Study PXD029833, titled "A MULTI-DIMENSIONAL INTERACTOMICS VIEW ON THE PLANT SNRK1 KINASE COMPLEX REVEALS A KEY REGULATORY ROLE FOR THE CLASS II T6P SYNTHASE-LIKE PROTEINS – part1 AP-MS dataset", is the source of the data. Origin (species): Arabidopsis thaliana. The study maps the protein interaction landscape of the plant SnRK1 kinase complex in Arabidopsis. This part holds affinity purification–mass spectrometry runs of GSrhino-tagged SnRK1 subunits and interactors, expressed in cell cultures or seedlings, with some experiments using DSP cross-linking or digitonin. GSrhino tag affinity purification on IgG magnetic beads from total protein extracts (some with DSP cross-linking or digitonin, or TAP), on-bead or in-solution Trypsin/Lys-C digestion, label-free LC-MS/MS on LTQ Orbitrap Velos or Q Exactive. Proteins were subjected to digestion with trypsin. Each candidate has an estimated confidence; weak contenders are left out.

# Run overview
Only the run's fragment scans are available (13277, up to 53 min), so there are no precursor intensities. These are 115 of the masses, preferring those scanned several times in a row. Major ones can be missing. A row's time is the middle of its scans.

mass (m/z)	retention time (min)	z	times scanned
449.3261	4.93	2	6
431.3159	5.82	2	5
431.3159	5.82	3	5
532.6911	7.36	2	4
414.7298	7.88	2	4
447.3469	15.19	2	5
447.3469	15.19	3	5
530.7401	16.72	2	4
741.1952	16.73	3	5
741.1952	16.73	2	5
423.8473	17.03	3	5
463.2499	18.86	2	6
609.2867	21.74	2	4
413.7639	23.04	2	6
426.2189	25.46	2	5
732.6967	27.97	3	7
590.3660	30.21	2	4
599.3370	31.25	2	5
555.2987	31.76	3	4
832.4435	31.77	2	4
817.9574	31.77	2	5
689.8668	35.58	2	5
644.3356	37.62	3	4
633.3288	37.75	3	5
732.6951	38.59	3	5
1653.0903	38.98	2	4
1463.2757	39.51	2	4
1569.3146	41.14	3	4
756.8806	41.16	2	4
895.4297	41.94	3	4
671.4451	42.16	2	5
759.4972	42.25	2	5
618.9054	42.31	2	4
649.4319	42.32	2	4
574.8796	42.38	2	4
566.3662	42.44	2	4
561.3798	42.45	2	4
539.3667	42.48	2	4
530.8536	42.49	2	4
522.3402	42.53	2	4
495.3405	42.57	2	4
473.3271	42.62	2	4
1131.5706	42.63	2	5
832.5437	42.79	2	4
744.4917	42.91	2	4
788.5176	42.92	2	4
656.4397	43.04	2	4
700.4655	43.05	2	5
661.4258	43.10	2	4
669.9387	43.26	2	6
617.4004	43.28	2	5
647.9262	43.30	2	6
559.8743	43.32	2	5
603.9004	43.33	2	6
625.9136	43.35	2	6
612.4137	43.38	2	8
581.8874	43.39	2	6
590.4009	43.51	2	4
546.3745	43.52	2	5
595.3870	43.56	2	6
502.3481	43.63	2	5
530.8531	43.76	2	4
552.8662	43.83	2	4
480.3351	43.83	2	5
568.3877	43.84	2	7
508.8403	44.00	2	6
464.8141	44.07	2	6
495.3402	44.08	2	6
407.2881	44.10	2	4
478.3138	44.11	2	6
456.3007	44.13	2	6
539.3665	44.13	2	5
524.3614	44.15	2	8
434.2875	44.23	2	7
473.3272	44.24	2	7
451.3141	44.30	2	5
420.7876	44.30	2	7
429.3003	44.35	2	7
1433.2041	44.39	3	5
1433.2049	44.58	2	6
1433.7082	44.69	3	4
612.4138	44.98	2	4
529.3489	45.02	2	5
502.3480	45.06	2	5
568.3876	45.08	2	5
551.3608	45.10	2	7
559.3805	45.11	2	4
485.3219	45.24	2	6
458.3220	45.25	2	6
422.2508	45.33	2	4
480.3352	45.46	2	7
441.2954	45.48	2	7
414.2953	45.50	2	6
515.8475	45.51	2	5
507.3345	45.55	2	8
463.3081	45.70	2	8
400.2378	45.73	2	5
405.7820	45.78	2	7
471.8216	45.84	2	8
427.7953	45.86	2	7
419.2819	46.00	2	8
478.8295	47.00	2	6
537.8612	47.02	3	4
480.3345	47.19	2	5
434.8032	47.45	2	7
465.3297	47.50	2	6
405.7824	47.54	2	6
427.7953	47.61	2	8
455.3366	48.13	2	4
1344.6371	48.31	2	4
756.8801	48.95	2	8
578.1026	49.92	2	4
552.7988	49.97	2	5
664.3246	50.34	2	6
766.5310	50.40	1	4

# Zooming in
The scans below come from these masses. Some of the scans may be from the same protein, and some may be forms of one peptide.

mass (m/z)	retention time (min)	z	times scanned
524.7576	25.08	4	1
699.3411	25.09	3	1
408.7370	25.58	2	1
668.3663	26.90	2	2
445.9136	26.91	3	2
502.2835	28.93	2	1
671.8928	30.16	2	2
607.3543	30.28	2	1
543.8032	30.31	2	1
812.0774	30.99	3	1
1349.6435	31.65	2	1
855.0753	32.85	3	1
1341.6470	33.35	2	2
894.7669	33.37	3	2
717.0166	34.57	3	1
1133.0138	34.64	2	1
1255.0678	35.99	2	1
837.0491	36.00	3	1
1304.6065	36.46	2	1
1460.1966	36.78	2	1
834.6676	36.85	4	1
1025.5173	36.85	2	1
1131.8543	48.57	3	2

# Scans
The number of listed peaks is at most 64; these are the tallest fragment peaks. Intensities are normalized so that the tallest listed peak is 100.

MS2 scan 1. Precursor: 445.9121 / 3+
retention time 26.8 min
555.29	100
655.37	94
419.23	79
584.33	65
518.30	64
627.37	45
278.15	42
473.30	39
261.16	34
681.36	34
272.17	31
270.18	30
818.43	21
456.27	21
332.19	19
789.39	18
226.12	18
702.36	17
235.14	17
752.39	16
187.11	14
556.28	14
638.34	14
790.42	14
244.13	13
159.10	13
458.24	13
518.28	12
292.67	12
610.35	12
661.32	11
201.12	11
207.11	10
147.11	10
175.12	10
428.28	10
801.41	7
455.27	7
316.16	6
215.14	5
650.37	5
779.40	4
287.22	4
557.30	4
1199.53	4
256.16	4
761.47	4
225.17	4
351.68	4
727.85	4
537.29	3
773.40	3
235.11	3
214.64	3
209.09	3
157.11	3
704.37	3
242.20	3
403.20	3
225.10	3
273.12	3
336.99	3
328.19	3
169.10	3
Proposed sequence: RLWQAYVSANK [confident]
Peak annotations: y1 147.11, VS-H2O internal 169.10, VS internal 187.11, AY-CO internal 207.11, AY internal 235.11, a2 242.20, y2-NH3 244.13, y2 261.16, SAN internal 273.12, b4^2 292.67, b5^2 328.19, y3 332.19, y4 419.23, a3 428.28, b3 456.27, y5 518.30, b4 584.33, a5 627.37, b5-NH3 638.34, b5 655.37, y6 681.36, y7 752.39, b6-NH3 801.41, b6 818.43

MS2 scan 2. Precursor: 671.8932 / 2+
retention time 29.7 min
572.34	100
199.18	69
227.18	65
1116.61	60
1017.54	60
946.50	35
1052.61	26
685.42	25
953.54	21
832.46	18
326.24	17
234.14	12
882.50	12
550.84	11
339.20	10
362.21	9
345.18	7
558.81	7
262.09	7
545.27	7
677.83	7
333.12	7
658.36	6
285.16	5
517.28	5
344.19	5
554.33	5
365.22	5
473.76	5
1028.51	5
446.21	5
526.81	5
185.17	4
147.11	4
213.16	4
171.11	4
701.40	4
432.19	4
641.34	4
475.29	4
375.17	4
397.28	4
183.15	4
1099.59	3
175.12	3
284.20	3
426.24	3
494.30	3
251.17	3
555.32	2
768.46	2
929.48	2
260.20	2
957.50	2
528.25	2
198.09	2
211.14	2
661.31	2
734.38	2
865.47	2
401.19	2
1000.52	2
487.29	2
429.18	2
Proposed sequence: IIVANM[Oxidation]LPLQSK [confident]
Peak annotations: y1 147.11, VA internal 171.11, LP-CO internal 183.15, IV-CO internal 185.17, a2 199.18, LP internal 211.14, IV internal 213.16, b2 227.18, y2 234.14, NM[Oxidation] internal 262.09, IVA internal 284.20, VAN internal 285.16, b3 326.24, ANM[Oxidation] internal 333.12, PLQ internal 339.20, y3-H2O 344.19, y3-NH3 345.18, y3 362.21, NM[Oxidation]L internal 375.17, b4 397.28, PLQS internal 426.24, VANM[Oxidation] internal 432.19, ANM[Oxidation]L internal 446.21, y8^2 473.76, y4 475.29, b5-NH3 494.30, y10-CH4SO^2 526.81, y5-H2O 554.33, y5-NH3 555.32, y10^2 558.81, y5 572.34, b6-NH3 641.34, b6 658.36, y6 685.42, y7-CH4SO 768.46, y7 832.46, y8-CH4SO 882.50, y8-NH3 929.48, y8 946.50, y9-CH4SO 953.54, y9-NH3 1000.52, y9 1017.54, y10-CH4SO 1052.61, y10-NH3 1099.59, y10 1116.61

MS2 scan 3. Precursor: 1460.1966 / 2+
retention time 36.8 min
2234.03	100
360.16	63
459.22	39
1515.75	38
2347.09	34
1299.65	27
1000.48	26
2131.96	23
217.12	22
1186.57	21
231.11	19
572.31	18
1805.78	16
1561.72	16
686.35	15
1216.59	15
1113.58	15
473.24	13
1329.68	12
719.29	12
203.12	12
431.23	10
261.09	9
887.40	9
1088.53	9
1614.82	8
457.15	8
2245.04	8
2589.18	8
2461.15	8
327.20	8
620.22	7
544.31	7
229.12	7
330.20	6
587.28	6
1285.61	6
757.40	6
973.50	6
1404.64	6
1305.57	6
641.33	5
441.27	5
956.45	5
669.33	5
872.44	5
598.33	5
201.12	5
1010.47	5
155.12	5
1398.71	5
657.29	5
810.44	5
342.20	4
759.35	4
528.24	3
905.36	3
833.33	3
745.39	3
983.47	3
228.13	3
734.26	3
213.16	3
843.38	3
Proposed sequence: VMEVINPEDDYVWIQDYHLMVLPT [confident]
Peak annotations: EV-CO internal 201.12, a2 203.12, VI internal 213.16, y2 217.12, IN internal 228.13, EV internal 229.12, b2 231.11, ME internal 261.09, VIN internal 327.20, y3 330.20, EVI internal 342.20, b3 360.16, a4 431.23, PEDD internal 457.15, b4 459.22, MEVI internal 473.24, a5 544.31, b5 572.31, PEDDY internal 620.22, b6-NH3 669.33, b6 686.35, PEDDYV internal 719.29, y7 810.44, y8 973.50, y9 1088.53, y10 1216.59, b11 1305.57, y11 1329.68, b12 1404.64, y12 1515.75, y13 1614.82, y18 2234.03, y20 2461.15

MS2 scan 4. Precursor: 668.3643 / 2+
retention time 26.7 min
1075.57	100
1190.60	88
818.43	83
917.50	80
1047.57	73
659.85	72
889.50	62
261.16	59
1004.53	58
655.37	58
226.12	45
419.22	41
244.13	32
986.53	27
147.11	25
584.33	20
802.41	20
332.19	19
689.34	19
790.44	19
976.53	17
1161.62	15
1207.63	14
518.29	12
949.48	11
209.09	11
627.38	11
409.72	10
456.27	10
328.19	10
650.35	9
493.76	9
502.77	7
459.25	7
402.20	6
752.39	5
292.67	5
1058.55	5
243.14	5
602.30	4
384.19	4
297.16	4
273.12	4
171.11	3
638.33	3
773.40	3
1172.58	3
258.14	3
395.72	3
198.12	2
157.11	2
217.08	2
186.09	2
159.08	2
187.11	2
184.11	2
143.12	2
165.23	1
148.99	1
Same neutral mass as scan 1, in a different charge state and at about the same time. Shared peaks include that scan's b5^2, b6, y1, y2, y3, y4, y5 and y7.
Proposed sequence: RLWQAYVSANK [confident]
Peak annotations: y1 147.11, SA internal 159.08, AN internal 186.09, VS internal 187.11, y2-H2O 243.14, y2-NH3 244.13, VSA internal 258.14, y2 261.16, SAN internal 273.12, b5^2 328.19, y3 332.19, y4-NH3 402.20, b6^2 409.72, y4 419.22, b3 456.27, b7^2 459.25, b8-H2O^2 493.76, b8^2 502.77, y5 518.29, b4 584.33, a5 627.38, b5-NH3 638.33, b5 655.37, precursor-NH3^2 659.85, y7 752.39, a6 790.44, b6 818.43, a7 889.50, b7 917.50, a8 976.53, b8 1004.53, a9 1047.57, b9-NH3 1058.55, b9 1075.57, b10-NH3 1172.58

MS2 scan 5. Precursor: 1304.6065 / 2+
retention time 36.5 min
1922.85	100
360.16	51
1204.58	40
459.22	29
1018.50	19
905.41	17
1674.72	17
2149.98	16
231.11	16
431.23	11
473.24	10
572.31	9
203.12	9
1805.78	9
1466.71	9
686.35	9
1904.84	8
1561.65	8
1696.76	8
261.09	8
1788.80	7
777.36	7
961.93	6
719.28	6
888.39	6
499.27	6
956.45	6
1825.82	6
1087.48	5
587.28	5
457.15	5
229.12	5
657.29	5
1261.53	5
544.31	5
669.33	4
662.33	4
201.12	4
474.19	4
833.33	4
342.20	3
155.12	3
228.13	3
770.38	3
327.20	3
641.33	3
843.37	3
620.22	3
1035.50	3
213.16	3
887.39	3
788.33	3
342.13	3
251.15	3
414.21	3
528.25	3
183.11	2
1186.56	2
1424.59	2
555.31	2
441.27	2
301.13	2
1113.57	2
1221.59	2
Relative to scan 3, the neutral mass is about 311.18 Da lighter. Shared peaks include that scan's b2, b3, b4, b5 and b6. Moved by the same mass: that scan's y7 to 499.27 (y4 here), y8 to 662.33 (y5 here), y9 to 777.36 (y6 here), y10 to 905.41 (y7 here), y11 to 1018.50 (y8 here).
Proposed sequence: VMEVINPEDDYVWIQDYHLMV [confident]
Peak annotations: EV-CO internal 201.12, a2 203.12, VI internal 213.16, IN internal 228.13, EV internal 229.12, b2 231.11, HL internal 251.15, ME internal 261.09, YH internal 301.13, VIN internal 327.20, PED internal 342.13, EVI internal 342.20, b3 360.16, YHL internal 414.21, a4 431.23, PEDD internal 457.15, b4 459.22, MEVI internal 473.24, y4 499.27, a5 544.31, b5 572.31, PEDDY internal 620.22, y5 662.33, b6-NH3 669.33, b6 686.35, PEDDYV internal 719.28, y6 777.36, y7-NH3 888.39, y7 905.41, y15^2 961.93, y8 1018.50, y9-H2O 1186.56, y9 1204.58, y11 1466.71, y13 1696.76, y14 1825.82, y15-H2O 1904.84, y15 1922.85, y17 2149.98

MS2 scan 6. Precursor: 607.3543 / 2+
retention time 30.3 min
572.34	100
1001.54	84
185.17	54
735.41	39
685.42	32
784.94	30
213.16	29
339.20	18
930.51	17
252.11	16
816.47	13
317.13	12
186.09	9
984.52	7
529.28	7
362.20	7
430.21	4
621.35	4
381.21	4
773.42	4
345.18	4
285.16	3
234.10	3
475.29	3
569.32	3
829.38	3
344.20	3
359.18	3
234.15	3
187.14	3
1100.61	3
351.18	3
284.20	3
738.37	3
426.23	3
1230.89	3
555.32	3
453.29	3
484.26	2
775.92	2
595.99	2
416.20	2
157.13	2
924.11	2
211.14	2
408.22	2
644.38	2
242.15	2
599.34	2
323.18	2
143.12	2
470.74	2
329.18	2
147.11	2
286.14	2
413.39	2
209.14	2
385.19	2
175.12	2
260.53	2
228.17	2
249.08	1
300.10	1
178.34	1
Compared with scan 2, the neutral mass is about 129.08 Da lighter. The peaks in common include scan 2's y1, y2, y3, y4, y5 and y6. Shifted by that mass: that scan's b6 to 529.28 (b5 here).
Proposed sequence: IVANMLPLQSK [confident]
Peak annotations: y1 147.11, a2 185.17, AN internal 186.09, LP internal 211.14, b2 213.16, y2 234.15, LQ internal 242.15, b3 284.20, VAN internal 285.16, ANM internal 317.13, LQS internal 329.18, PLQ internal 339.20, y3-H2O 344.20, y3-NH3 345.18, NML internal 359.18, y3 362.20, b4-NH3 381.21, VANM internal 416.20, PLQS internal 426.23, ANML internal 430.21, y4 475.29, b5 529.28, y5-NH3 555.32, y5 572.34, y6 685.42, y7 816.47, y8 930.51, y9-NH3 984.52, y9 1001.54, y10 1100.61

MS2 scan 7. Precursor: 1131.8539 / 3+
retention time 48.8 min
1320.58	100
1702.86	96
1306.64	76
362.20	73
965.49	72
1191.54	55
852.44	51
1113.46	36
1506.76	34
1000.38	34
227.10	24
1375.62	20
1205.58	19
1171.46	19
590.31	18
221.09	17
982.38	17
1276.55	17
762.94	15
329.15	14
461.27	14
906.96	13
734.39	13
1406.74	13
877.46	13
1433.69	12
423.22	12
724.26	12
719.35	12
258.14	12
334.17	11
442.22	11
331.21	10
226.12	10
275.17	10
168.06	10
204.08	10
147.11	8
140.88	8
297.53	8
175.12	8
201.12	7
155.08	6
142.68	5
Proposed sequence: DGFSSETEFLYVGSLNVDIETNEQEEVSQK [probable]
Peak annotations: y1 147.11, SL internal 201.12, y2-NH3 258.14, y2 275.17, y3 362.20, y4 461.27, y5 590.31, y6 719.35, b7 724.26, b9-H2O 982.38, b9 1000.38, b10 1113.46, y10 1191.54, b11 1276.55, y11 1320.58, b12 1375.62, y12 1433.69

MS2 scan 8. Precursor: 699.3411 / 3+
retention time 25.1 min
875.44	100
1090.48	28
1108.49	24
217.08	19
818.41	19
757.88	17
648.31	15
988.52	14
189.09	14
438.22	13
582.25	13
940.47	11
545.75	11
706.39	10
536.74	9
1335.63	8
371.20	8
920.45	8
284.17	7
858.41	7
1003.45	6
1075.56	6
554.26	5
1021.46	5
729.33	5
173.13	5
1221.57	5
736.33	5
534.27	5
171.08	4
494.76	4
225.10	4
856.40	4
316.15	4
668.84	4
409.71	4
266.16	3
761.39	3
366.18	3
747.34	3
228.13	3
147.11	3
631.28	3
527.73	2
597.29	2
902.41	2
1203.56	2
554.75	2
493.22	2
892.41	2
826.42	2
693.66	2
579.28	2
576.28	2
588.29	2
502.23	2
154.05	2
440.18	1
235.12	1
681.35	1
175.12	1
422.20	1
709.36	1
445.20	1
Proposed sequence: SEVEHPGPSTSIGGINYSHK [confident]
Peak annotations: y1 147.11, a2 189.09, b2 217.08, SH internal 225.10, IN internal 228.13, HP internal 235.12, y2-H2O 266.16, y2 284.17, b3 316.15, VEH internal 366.18, y3 371.20, y7^2 409.71, y8^2 438.22, b4 445.20, y9^2 494.76, b10-H2O^2 502.23, y4 534.27, b11-H2O^2 545.75, a5 554.26, b11^2 554.75, b5 582.25, y5-NH3 631.28, y5 648.31, precursor-NH3^3 693.66, y14^2 709.36, b7 736.33, y15^2 757.88, y6 761.39, y7 818.41, y16^2 826.42, y8-NH3 858.41, y8 875.44, b9-H2O 902.41, y18^2 940.47, y9 988.52, b10-H2O 1003.45, b10 1021.46, y10 1075.56, b11-H2O 1090.48, b11 1108.49, b12-H2O 1203.56, b12 1221.57

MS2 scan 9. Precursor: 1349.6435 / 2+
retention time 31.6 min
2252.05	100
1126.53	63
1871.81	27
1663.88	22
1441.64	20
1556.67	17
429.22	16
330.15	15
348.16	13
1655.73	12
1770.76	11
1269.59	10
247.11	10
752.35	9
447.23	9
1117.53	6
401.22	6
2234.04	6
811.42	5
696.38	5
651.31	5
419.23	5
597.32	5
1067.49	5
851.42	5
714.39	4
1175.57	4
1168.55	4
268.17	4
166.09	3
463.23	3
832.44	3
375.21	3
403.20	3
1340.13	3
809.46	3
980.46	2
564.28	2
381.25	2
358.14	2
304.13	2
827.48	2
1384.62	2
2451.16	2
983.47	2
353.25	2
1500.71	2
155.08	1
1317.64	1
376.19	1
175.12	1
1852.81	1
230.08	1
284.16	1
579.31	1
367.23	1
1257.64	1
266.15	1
Proposed sequence: VM[Oxidation]TVPGIITDVDGDTTSEVTSTSGGSR [confident]
Peak annotations: PG internal 155.08, y1 175.12, b2 247.11, PGI internal 268.17, b3-CH4SO 284.16, b3-H2O 330.15, b3 348.16, VPGI internal 367.23, y4 376.19, PGII internal 381.25, a4 419.23, b4-H2O 429.22, b4 447.23, y5 463.23, y6 564.28, PGIITD internal 597.32, y7 651.31, b7-H2O 696.38, b7 714.39, y8 752.35, b8-H2O 809.46, b8 827.48, y9 851.42, y10 980.46, y11 1067.49, y23-H2O^2 1117.53, y23^2 1126.53, y12 1168.55, b12 1257.64, y13 1269.59, precursor-CH4SO^2 1317.64, y14 1384.62, y15 1441.64, y16 1556.67, y17 1655.73, y18 1770.76, y19 1871.81, y23-H2O 2234.04, y23 2252.05

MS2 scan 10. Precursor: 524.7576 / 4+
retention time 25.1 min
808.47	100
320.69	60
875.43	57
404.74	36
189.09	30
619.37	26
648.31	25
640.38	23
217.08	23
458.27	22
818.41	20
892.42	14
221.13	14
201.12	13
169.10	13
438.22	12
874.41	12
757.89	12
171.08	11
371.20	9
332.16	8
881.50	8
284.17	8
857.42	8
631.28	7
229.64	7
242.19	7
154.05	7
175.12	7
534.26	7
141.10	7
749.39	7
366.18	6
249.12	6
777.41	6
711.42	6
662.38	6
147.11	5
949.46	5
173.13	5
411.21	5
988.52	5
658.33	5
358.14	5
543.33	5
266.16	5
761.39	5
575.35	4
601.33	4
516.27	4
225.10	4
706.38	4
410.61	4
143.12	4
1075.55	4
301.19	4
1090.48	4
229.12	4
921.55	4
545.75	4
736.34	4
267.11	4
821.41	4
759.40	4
The same neutral mass as scan 8, in a different charge state and at about the same time. Recurring here: scan 8's y5, y6, y7, y8, y8^2, y9, y10 and y15^2.
Proposed sequence: SEVEHPGPSTSIGGINYSHK [confident]
Peak annotations: y1 147.11, a2 189.09, b2 217.08, y2-H2O 266.16, y2 284.17, VEH internal 366.18, y3 371.20, y8^2 438.22, y4 534.26, b11-H2O^2 545.75, y5-NH3 631.28, y5 648.31, b7 736.34, y15^2 757.89, y6 761.39, y7 818.41, y8-H2O 857.42, y8 875.43, y9 988.52, y10 1075.55, b11-H2O 1090.48

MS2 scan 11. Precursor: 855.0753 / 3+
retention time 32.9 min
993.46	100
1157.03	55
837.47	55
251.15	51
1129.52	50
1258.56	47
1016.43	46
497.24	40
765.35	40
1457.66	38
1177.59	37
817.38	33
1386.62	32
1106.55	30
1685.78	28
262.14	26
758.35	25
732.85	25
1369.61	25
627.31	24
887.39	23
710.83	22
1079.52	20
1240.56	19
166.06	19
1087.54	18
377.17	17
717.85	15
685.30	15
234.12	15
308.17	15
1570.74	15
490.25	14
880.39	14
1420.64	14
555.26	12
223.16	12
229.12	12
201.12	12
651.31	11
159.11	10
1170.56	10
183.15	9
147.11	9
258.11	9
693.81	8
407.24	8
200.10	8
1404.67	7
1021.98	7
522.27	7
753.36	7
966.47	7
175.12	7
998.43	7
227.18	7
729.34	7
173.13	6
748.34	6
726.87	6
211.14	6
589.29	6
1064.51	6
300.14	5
Proposed sequence: IHGVDENIDLAQELEEMHLDDK [confident]
Peak annotations: y1 147.11, AQ internal 200.10, ID-CO internal 201.12, a2 223.16, ID internal 229.12, b2 251.15, QE internal 258.11, y2 262.14, b3 308.17, y3 377.17, b4 407.24, y4 490.25, b9^2 497.24, b5 522.27, b11^2 589.29, y5 627.31, b6 651.31, y11-NH3^2 685.30, y11^2 693.81, b13^2 717.85, y12^2 729.34, y6 758.35, b7 765.35, y21^3 817.38, y7 887.39, b9 993.46, y8-H2O 998.43, y8 1016.43, b10 1106.55, y9 1129.52, y20^2 1157.03, b11 1177.59, y10-H2O 1240.56, y10 1258.56, y11 1386.62, y12 1457.66, y13 1570.74, y14 1685.78

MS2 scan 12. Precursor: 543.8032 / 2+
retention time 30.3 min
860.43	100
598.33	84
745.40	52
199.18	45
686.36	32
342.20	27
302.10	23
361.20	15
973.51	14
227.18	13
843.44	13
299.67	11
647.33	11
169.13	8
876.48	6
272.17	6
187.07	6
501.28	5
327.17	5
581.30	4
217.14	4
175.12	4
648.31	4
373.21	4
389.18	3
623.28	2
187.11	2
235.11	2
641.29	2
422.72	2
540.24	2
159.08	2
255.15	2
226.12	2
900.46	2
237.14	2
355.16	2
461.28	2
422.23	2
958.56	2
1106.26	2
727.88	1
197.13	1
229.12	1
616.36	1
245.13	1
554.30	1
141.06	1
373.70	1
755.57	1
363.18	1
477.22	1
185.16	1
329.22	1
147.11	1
Proposed sequence: LLDFPQTPR [confident]
Peak annotations: y1 175.12, a2 199.18, PQ internal 226.12, b2 227.18, LD internal 229.12, y2-NH3 255.15, y2 272.17, y5^2 299.67, PQT internal 327.17, b3 342.20, y4 501.28, y5-NH3 581.30, y5 598.33, y6 745.40, y7 860.43, y8 973.51

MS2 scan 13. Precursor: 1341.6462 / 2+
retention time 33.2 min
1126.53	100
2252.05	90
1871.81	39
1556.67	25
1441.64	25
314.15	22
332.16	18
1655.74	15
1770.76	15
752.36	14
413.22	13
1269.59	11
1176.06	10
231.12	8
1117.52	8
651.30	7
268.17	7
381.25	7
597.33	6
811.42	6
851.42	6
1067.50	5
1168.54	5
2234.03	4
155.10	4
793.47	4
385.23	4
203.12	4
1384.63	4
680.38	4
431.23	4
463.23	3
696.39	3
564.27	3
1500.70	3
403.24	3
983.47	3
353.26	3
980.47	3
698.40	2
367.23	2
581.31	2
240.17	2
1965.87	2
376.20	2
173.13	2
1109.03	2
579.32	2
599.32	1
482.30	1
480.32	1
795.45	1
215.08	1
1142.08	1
Relative to scan 9, the neutral mass is about 15.99 Da lighter. Recurring here: that scan's y13, y15, y16, y17, y18, y19, y23 and y23^2. Shifted by that mass: scan 9's b2 to 231.12, b3 to 332.16, b4 to 431.23, b7 to 698.40.
Proposed sequence: VMTVPGIITDVDGDTTSEVTSTSGGSR [confident]
Peak annotations: a2 203.12, b2 231.12, PGI internal 268.17, b3-H2O 314.15, b3 332.16, VPGI internal 367.23, y4 376.20, PGII internal 381.25, a4 403.24, b4-H2O 413.22, b4 431.23, y5 463.23, PGIIT internal 482.30, y6 564.27, PGIITD internal 597.33, y7 651.30, b7-H2O 680.38, b7 698.40, y8 752.36, b8-H2O 793.47, y9 851.42, y10 980.47, y11 1067.50, y23-H2O^2 1117.52, y23^2 1126.53, y12 1168.54, y24^2 1176.06, y13 1269.59, y15 1441.64, y16 1556.67, y17 1655.74, y18 1770.76, y19 1871.81, y23-H2O 2234.03, y23 2252.05

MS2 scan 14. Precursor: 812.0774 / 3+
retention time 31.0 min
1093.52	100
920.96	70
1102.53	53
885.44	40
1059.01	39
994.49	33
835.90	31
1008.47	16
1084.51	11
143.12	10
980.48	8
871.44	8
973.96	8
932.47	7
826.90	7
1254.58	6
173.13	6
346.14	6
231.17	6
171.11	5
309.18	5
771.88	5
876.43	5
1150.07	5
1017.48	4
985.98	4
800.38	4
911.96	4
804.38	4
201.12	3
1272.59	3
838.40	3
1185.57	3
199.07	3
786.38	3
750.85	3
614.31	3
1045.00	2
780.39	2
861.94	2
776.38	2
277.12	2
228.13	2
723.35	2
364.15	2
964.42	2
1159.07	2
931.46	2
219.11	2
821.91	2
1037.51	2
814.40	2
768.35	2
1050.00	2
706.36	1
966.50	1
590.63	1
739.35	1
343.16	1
Proposed sequence: GLGDSSSSLKPTSSHTQVAFESIV [confident]
Peak annotations: a2 143.12, b2 171.11, SL-CO internal 173.13, SL internal 201.12, AF internal 219.11, b3 228.13, y2 231.17, FE internal 277.12, b4 343.16, FES-H2O internal 346.14, FES internal 364.15, b16^2 771.88, a9 776.38, b9 804.38, b17-H2O^2 826.90, b17^2 835.90, b18-H2O^2 876.43, b18^2 885.44, b19-H2O^2 911.96, b19^2 920.96, b10 932.47, b20-NH3^2 985.98, b20^2 994.49, b21-H2O^2 1050.00, b21^2 1059.01, b22-H2O^2 1093.52, b22^2 1102.53, b23-H2O^2 1150.07, b23^2 1159.07

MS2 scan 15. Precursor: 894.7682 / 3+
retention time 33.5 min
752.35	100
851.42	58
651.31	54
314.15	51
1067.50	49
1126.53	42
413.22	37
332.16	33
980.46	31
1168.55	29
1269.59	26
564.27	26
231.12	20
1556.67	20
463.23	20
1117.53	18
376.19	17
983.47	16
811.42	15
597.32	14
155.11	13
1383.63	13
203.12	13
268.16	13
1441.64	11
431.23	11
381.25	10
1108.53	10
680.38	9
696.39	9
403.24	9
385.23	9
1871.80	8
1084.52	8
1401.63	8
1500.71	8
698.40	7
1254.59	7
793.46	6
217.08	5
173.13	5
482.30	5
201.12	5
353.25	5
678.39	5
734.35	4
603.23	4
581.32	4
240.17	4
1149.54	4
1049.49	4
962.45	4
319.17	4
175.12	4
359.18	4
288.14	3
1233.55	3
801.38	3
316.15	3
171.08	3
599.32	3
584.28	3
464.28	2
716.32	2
Same neutral mass as scan 13, in a different charge state and at about the same time. Shared peaks include scan 13's y10, y11, y12, y13, y15, y16, y19 and y23^2.
Proposed sequence: VMTVPGIITDVDGDTTSEVTSTSGGSR [confident]
Peak annotations: TV-CO internal 173.13, y1 175.12, TV internal 201.12, a2 203.12, TD internal 217.08, b2 231.12, PGI internal 268.16, b3-H2O 314.15, TDV internal 316.15, y3 319.17, b3 332.16, y4 376.19, PGII internal 381.25, a4 403.24, b4-H2O 413.22, b4 431.23, y5 463.23, PGIIT internal 482.30, y6 564.27, PGIITD internal 597.32, y7 651.31, b7-H2O 680.38, b7 698.40, y8-H2O 734.35, y8 752.35, b8-H2O 793.46, y9 851.42, y10-H2O 962.45, y10 980.46, y21^2 1049.49, y11 1067.50, y23-H2O^2 1117.53, y23^2 1126.53, y12 1168.55, y13 1269.59, y15 1441.64, y16 1556.67, y19 1871.80

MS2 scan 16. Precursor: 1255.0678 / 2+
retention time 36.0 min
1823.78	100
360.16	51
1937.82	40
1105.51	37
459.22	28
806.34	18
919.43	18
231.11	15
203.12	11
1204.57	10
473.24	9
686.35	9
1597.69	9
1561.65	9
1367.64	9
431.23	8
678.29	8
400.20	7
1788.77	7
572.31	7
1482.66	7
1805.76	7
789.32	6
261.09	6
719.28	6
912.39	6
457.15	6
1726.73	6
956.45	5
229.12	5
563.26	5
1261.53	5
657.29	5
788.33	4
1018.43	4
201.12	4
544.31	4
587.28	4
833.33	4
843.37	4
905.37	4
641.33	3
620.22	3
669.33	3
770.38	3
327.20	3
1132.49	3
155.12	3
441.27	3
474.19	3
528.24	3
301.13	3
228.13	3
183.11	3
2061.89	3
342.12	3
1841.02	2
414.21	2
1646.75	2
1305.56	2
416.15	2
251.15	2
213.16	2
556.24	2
Relative to scan 5, the neutral mass is about 99.08 Da lighter. Shared peaks include scan 5's b2, b3, b4, b5 and b6. Moved by the same mass: scan 5's y4 to 400.20 (y3 here), y5 to 563.26 (y4 here), y6 to 678.29 (y5 here), y7 to 806.34 (y6 here), y8 to 919.43 (y7 here).
Proposed sequence: VMEVINPEDDYVWIQDYHLM [probable]
Peak annotations: EV-CO internal 201.12, a2 203.12, VI internal 213.16, IN internal 228.13, EV internal 229.12, b2 231.11, HL internal 251.15, ME internal 261.09, YH internal 301.13, VIN internal 327.20, PED internal 342.12, b3 360.16, y3 400.20, YHL internal 414.21, DYH internal 416.15, a4 431.23, PEDD internal 457.15, b4 459.22, MEVI internal 473.24, a5 544.31, y4 563.26, b5 572.31, PEDDY internal 620.22, b6-NH3 669.33, y5 678.29, b6 686.35, PEDDYV internal 719.28, y6-H2O 788.33, y6-NH3 789.32, y6 806.34, y14^2 912.39, y7 919.43, y8 1105.51, y9 1204.57, b11 1305.56, y10 1367.64, y11 1482.66, y12 1597.69, y13 1726.73, y14-H2O 1805.76, y14 1823.78, y15 1937.82

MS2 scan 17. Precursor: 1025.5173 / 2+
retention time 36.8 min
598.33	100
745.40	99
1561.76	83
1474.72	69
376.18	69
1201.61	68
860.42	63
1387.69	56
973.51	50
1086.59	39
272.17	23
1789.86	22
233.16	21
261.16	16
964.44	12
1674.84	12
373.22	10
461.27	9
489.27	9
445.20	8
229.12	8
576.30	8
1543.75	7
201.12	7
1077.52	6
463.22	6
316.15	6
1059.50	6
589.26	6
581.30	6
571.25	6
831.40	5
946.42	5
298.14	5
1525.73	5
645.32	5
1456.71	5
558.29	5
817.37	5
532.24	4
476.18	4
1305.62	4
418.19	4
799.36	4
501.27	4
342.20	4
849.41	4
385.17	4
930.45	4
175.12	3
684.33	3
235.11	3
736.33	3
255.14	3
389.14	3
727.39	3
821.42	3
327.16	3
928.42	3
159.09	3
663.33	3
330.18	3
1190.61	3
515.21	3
Relative to scan 12, the neutral mass is about 963.43 Da heavier. Shared peaks include scan 12's y1, y2, y4, y5, y6, y7 and y8. Shifted by that mass: that scan's b2 to 1190.61 (b10 here), b3 to 1305.62 (b11 here).
Proposed sequence: FLDLSSWDLLDFPQTPR [confident]
Peak annotations: imm W 159.09, y1 175.12, LS internal 201.12, LD internal 229.12, a2 233.16, y2-NH3 255.14, b2 261.16, y2 272.17, DLS-H2O internal 298.14, DLS internal 316.15, PQT internal 327.16, LDL internal 342.20, y3 373.22, b3 376.18, SWD internal 389.14, a4 461.27, SSWD internal 476.18, b4 489.27, y4 501.27, b5-H2O 558.29, b5 576.30, y5-NH3 581.30, y5 598.33, b6-H2O 645.32, b6 663.33, y6-H2O 727.39, y6 745.40, b7-H2O 831.40, b7 849.41, y7 860.42, b8-H2O 946.42, b8 964.44, y8 973.51, b9-H2O 1059.50, b9 1077.52, y9 1086.59, b10 1190.61, y10 1201.61, b11 1305.62, y11 1387.69, y12-H2O 1456.71, y12 1474.72, y13-H2O 1543.75, y13 1561.76, y14 1674.84, y15 1789.86

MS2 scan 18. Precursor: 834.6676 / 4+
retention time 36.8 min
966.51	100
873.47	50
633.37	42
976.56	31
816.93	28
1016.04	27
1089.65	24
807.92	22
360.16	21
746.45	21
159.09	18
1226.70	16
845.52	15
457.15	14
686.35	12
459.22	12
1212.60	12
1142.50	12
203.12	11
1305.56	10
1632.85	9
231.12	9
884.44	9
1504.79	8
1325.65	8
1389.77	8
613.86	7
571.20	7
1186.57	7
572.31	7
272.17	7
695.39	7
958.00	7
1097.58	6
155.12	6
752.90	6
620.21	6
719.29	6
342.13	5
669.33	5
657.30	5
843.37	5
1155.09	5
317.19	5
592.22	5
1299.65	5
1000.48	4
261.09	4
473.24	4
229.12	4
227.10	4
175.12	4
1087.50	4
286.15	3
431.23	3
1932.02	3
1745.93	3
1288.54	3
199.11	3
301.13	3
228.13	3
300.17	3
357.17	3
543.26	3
Against scan 3, this peptide measures about 416.26 Da heavier. The peaks in common include scan 3's b2, b3, b4, b5, b6 and b11. Shifted by that mass: that scan's y2 to 633.37 (y5 here), y3 to 746.45 (y6 here), y7 to 1226.70 (y10 here), y8 to 1389.77 (y11 here), y9 to 1504.79 (y12 here).
Proposed sequence: VMEVINPEDDYVWIQDYHLMVLPTFLR [confident]
Peak annotations: imm W 159.09, y1 175.12, PT internal 199.11, a2 203.12, PE internal 227.10, IN internal 228.13, EV internal 229.12, b2 231.12, ME internal 261.09, WI-CO internal 272.17, VW internal 286.15, WI internal 300.17, YH internal 301.13, y5^2 317.19, PED internal 342.13, IQD internal 357.17, b3 360.16, a4 431.23, PEDD internal 457.15, b4 459.22, MEVI internal 473.24, WIQD internal 543.26, b5 572.31, y10^2 613.86, PEDDY internal 620.21, y5 633.37, b6-NH3 669.33, b6 686.35, y11^2 695.39, PEDDYV internal 719.29, y6 746.45, y12^2 752.90, y13-H2O^2 807.92, y13^2 816.93, y7 845.52, y14^2 873.47, y15-NH3^2 958.00, y15^2 966.51, y8 976.56, y16^2 1016.04, y9 1089.65, y17^2 1097.58, b10 1142.50, y18^2 1155.09, y19^2 1212.60, y10 1226.70, b11-NH3 1288.54, b11 1305.56, y21^2 1325.65, y11 1389.77, y12 1504.79, y13 1632.85, y14 1745.93, y15 1932.02

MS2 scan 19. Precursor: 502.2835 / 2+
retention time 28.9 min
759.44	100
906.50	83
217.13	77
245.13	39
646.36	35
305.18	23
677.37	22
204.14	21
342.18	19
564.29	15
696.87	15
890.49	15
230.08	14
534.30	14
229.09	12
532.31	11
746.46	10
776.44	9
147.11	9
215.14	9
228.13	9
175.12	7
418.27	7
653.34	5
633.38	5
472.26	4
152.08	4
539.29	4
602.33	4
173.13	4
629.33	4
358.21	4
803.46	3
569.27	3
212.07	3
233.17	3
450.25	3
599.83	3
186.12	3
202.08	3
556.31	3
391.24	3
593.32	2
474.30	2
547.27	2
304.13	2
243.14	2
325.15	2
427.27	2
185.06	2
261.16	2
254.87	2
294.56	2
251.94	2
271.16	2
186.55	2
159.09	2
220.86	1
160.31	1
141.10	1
Proposed sequence: PFLNNLTGK [confident]
Peak annotations: y1 147.11, y2-H2O 186.12, y2 204.14, LT internal 215.14, a2 217.13, LN internal 228.13, NN internal 229.09, FL-CO internal 233.17, b2 245.13, FL internal 261.16, y3 305.18, LNN internal 342.18, b3 358.21, y4 418.27, b4 472.26, y5 532.31, b5-NH3 569.27, y6-NH3 629.33, y6 646.36, y7 759.44, y8 906.50

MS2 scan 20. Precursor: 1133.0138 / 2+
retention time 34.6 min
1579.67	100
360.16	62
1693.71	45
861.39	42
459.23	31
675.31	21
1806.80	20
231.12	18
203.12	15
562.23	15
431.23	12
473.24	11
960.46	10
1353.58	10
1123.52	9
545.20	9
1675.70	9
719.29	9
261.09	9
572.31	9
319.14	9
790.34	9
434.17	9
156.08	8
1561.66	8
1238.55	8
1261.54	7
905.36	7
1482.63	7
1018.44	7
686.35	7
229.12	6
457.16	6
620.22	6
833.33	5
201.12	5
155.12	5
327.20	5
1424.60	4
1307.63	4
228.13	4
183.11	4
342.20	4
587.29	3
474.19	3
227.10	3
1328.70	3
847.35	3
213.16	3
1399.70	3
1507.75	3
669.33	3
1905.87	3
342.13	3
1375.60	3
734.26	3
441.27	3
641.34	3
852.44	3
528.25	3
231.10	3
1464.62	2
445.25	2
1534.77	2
Compared with scan 16, the neutral mass is about 244.11 Da lighter. Recurring here: scan 16's b2, b3, b4, b5 and b6. Shifted by that mass: that scan's y5 to 434.17 (y3 here), y6 to 562.23 (y4 here), y7 to 675.31 (y5 here), y8 to 861.39 (y6 here), y9 to 960.46 (y7 here).
Proposed sequence: VMEVINPEDDYVWIQDYH [confident]
Peak annotations: y1 156.08, EV-CO internal 201.12, a2 203.12, VI internal 213.16, PE internal 227.10, IN internal 228.13, EV internal 229.12, b2 231.12, ME internal 261.09, y2 319.14, VIN internal 327.20, PED internal 342.13, EVI internal 342.20, b3 360.16, a4 431.23, y3 434.17, PEDD internal 457.16, b4 459.23, MEVI internal 473.24, y4-NH3 545.20, y4 562.23, b5 572.31, PEDDY internal 620.22, b6-NH3 669.33, y5 675.31, b6 686.35, PEDDYV internal 719.29, y12^2 790.34, y13^2 847.35, y6 861.39, y7 960.46, y8 1123.52, y9 1238.55, y10 1353.58, y11 1482.63, y12-H2O 1561.66, y12 1579.67, y13-H2O 1675.70, y13 1693.71, y14 1806.80, y15 1905.87

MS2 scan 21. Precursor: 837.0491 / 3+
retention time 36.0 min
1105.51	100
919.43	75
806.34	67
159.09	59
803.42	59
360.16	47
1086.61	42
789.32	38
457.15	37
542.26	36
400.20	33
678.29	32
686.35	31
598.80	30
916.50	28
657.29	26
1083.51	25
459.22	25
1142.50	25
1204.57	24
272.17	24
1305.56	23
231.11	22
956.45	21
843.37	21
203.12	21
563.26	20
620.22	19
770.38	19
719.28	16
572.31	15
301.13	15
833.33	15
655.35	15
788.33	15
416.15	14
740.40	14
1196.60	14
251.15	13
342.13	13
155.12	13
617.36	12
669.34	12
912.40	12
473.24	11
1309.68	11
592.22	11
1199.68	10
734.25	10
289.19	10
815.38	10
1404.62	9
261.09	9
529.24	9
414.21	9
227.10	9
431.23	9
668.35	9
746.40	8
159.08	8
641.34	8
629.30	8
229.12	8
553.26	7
Same neutral mass as scan 16, in a different charge state and at about the same time. Recurring here: that scan's y3, y4, y5, y6, y7, y8, y9 and y14^2.
Proposed sequence: VMEVINPEDDYVWIQDYHLM [confident]
Peak annotations: imm W 159.09, a2 203.12, PE internal 227.10, EV internal 229.12, b2 231.11, HL internal 251.15, ME internal 261.09, YH internal 301.13, PED internal 342.13, b3 360.16, y3 400.20, YHL internal 414.21, DYH internal 416.15, a4 431.23, PEDD internal 457.15, b4 459.22, MEVI internal 473.24, y8^2 553.26, y4 563.26, b5 572.31, PEDDY internal 620.22, b6-H2O 668.35, y5 678.29, b6 686.35, PEDDYV internal 719.28, y6-NH3 789.32, y6 806.34, y14^2 912.40, y7 919.43, y8 1105.51, b10 1142.50, y9 1204.57, b11 1305.56, b12 1404.62

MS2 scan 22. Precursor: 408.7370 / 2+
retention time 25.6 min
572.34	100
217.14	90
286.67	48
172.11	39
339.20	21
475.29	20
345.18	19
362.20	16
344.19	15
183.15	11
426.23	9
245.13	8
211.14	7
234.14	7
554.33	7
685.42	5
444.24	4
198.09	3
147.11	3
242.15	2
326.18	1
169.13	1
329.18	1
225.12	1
Against scan 6, the neutral mass is about 397.23 Da lighter. Shared peaks include scan 6's y1, y2, y3, y4, y5 and y6.
Proposed sequence: MLPLQSK [confident]
Peak annotations: y1 147.11, LP-CO internal 183.15, LP internal 211.14, a2 217.14, y2 234.14, LQ internal 242.15, b2 245.13, y5^2 286.67, LQS internal 329.18, PLQ internal 339.20, y3-H2O 344.19, y3-NH3 345.18, y3 362.20, PLQS internal 426.23, y4 475.29, y5-H2O 554.33, y5 572.34, y6 685.42

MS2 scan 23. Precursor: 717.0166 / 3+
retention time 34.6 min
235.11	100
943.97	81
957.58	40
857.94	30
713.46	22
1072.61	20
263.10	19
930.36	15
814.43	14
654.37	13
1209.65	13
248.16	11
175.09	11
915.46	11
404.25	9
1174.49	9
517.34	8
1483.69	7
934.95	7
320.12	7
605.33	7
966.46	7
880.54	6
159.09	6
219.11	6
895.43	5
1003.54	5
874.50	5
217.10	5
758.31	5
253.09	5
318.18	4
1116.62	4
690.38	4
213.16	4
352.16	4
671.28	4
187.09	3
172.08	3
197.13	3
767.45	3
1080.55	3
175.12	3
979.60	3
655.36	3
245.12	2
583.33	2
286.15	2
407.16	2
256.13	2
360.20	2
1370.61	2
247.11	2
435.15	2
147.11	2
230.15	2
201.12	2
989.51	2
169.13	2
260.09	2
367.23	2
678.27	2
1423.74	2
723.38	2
Proposed sequence: DFGDSGFDVHDPFPVLGVTK [confident]
Peak annotations: y1 147.11, PV-CO internal 169.13, PV internal 197.13, VT internal 201.12, VL internal 213.16, y2-H2O 230.15, a2 235.11, y2 248.16, HD internal 253.09, GDS internal 260.09, b2 263.10, b3 320.12, DVH internal 352.16, PVLG internal 367.23, y4 404.25, a4 407.16, b4 435.15, y5 517.34, y11^2 605.33, y7 713.46, b14-H2O^2 758.31, y15^2 814.43, y16^2 857.94, y17^2 915.46, y18-H2O^2 934.95, y18^2 943.97, y9 957.58, y10 1072.61, y11 1209.65

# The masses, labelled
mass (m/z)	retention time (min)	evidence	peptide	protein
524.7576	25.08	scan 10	SEVEHPGPSTSIGGINYSHK	Uncharacterized protein (A0A178V8C7)
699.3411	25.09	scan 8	SEVEHPGPSTSIGGINYSHK	Uncharacterized protein (A0A178V8C7)
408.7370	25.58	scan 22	MLPLQSK	TPS8
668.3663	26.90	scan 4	RLWQAYVSANK	TPS8 (or a close relative)
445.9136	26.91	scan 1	RLWQAYVSANK	TPS8 (or a close relative)
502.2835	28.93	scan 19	PFLNNLTGK	At4g30220
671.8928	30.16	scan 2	IIVANM[Oxidation]LPLQSK	TPS8
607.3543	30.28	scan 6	IVANMLPLQSK	TPS8
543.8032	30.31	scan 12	LLDFPQTPR	TPS8
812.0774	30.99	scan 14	GLGDSSSSLKPTSSHTQVAFESIV	a variant or close relative of TPS8
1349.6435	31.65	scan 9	VM[Oxidation]TVPGIITDVDGDTTSEVTSTSGGSR	TPS8
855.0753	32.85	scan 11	IHGVDENIDLAQELEEMHLDDK	Uncharacterized protein (A0A178V8C7)
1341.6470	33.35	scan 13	VMTVPGIITDVDGDTTSEVTSTSGGSR	TPS8
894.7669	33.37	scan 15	VMTVPGIITDVDGDTTSEVTSTSGGSR	TPS8
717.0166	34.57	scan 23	DFGDSGFDVHDPFPVLGVTK	Uncharacterized protein (A0A178V8C7)
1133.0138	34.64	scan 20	VMEVINPEDDYVWIQDYH	TPS8
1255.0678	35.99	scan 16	VMEVINPEDDYVWIQDYHLM	TPS8
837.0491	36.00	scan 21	VMEVINPEDDYVWIQDYHLM	TPS8
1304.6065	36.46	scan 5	VMEVINPEDDYVWIQDYHLMV	TPS8
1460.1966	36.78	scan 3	VMEVINPEDDYVWIQDYHLMVLPT	TPS8
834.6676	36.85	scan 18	VMEVINPEDDYVWIQDYHLMVLPTFLR	TPS8
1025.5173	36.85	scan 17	FLDLSSWDLLDFPQTPR	TPS8
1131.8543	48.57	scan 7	DGFSSETEFLYVGSLNVDIETNEQEEVSQK	TPS8

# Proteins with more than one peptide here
- Scans 1, 2, 3, 4, 5, 6, 7, 9, 12, 13, 14, 15, 16, 17, 18, 20, 21 and 22: 14 peptides of Probable alpha,alpha-trehalose-phosphate synthase [UDP-forming] 8 (TPS8, Q0WUI9) or of its close relatives.
- Scans 8, 10, 11 and 23: 3 peptides of Uncharacterized protein (AXX17_At3g44550, A0A178V8C7). These scans cover residues 469-488, 846-865 and 1005-1026 of its 2221 residues.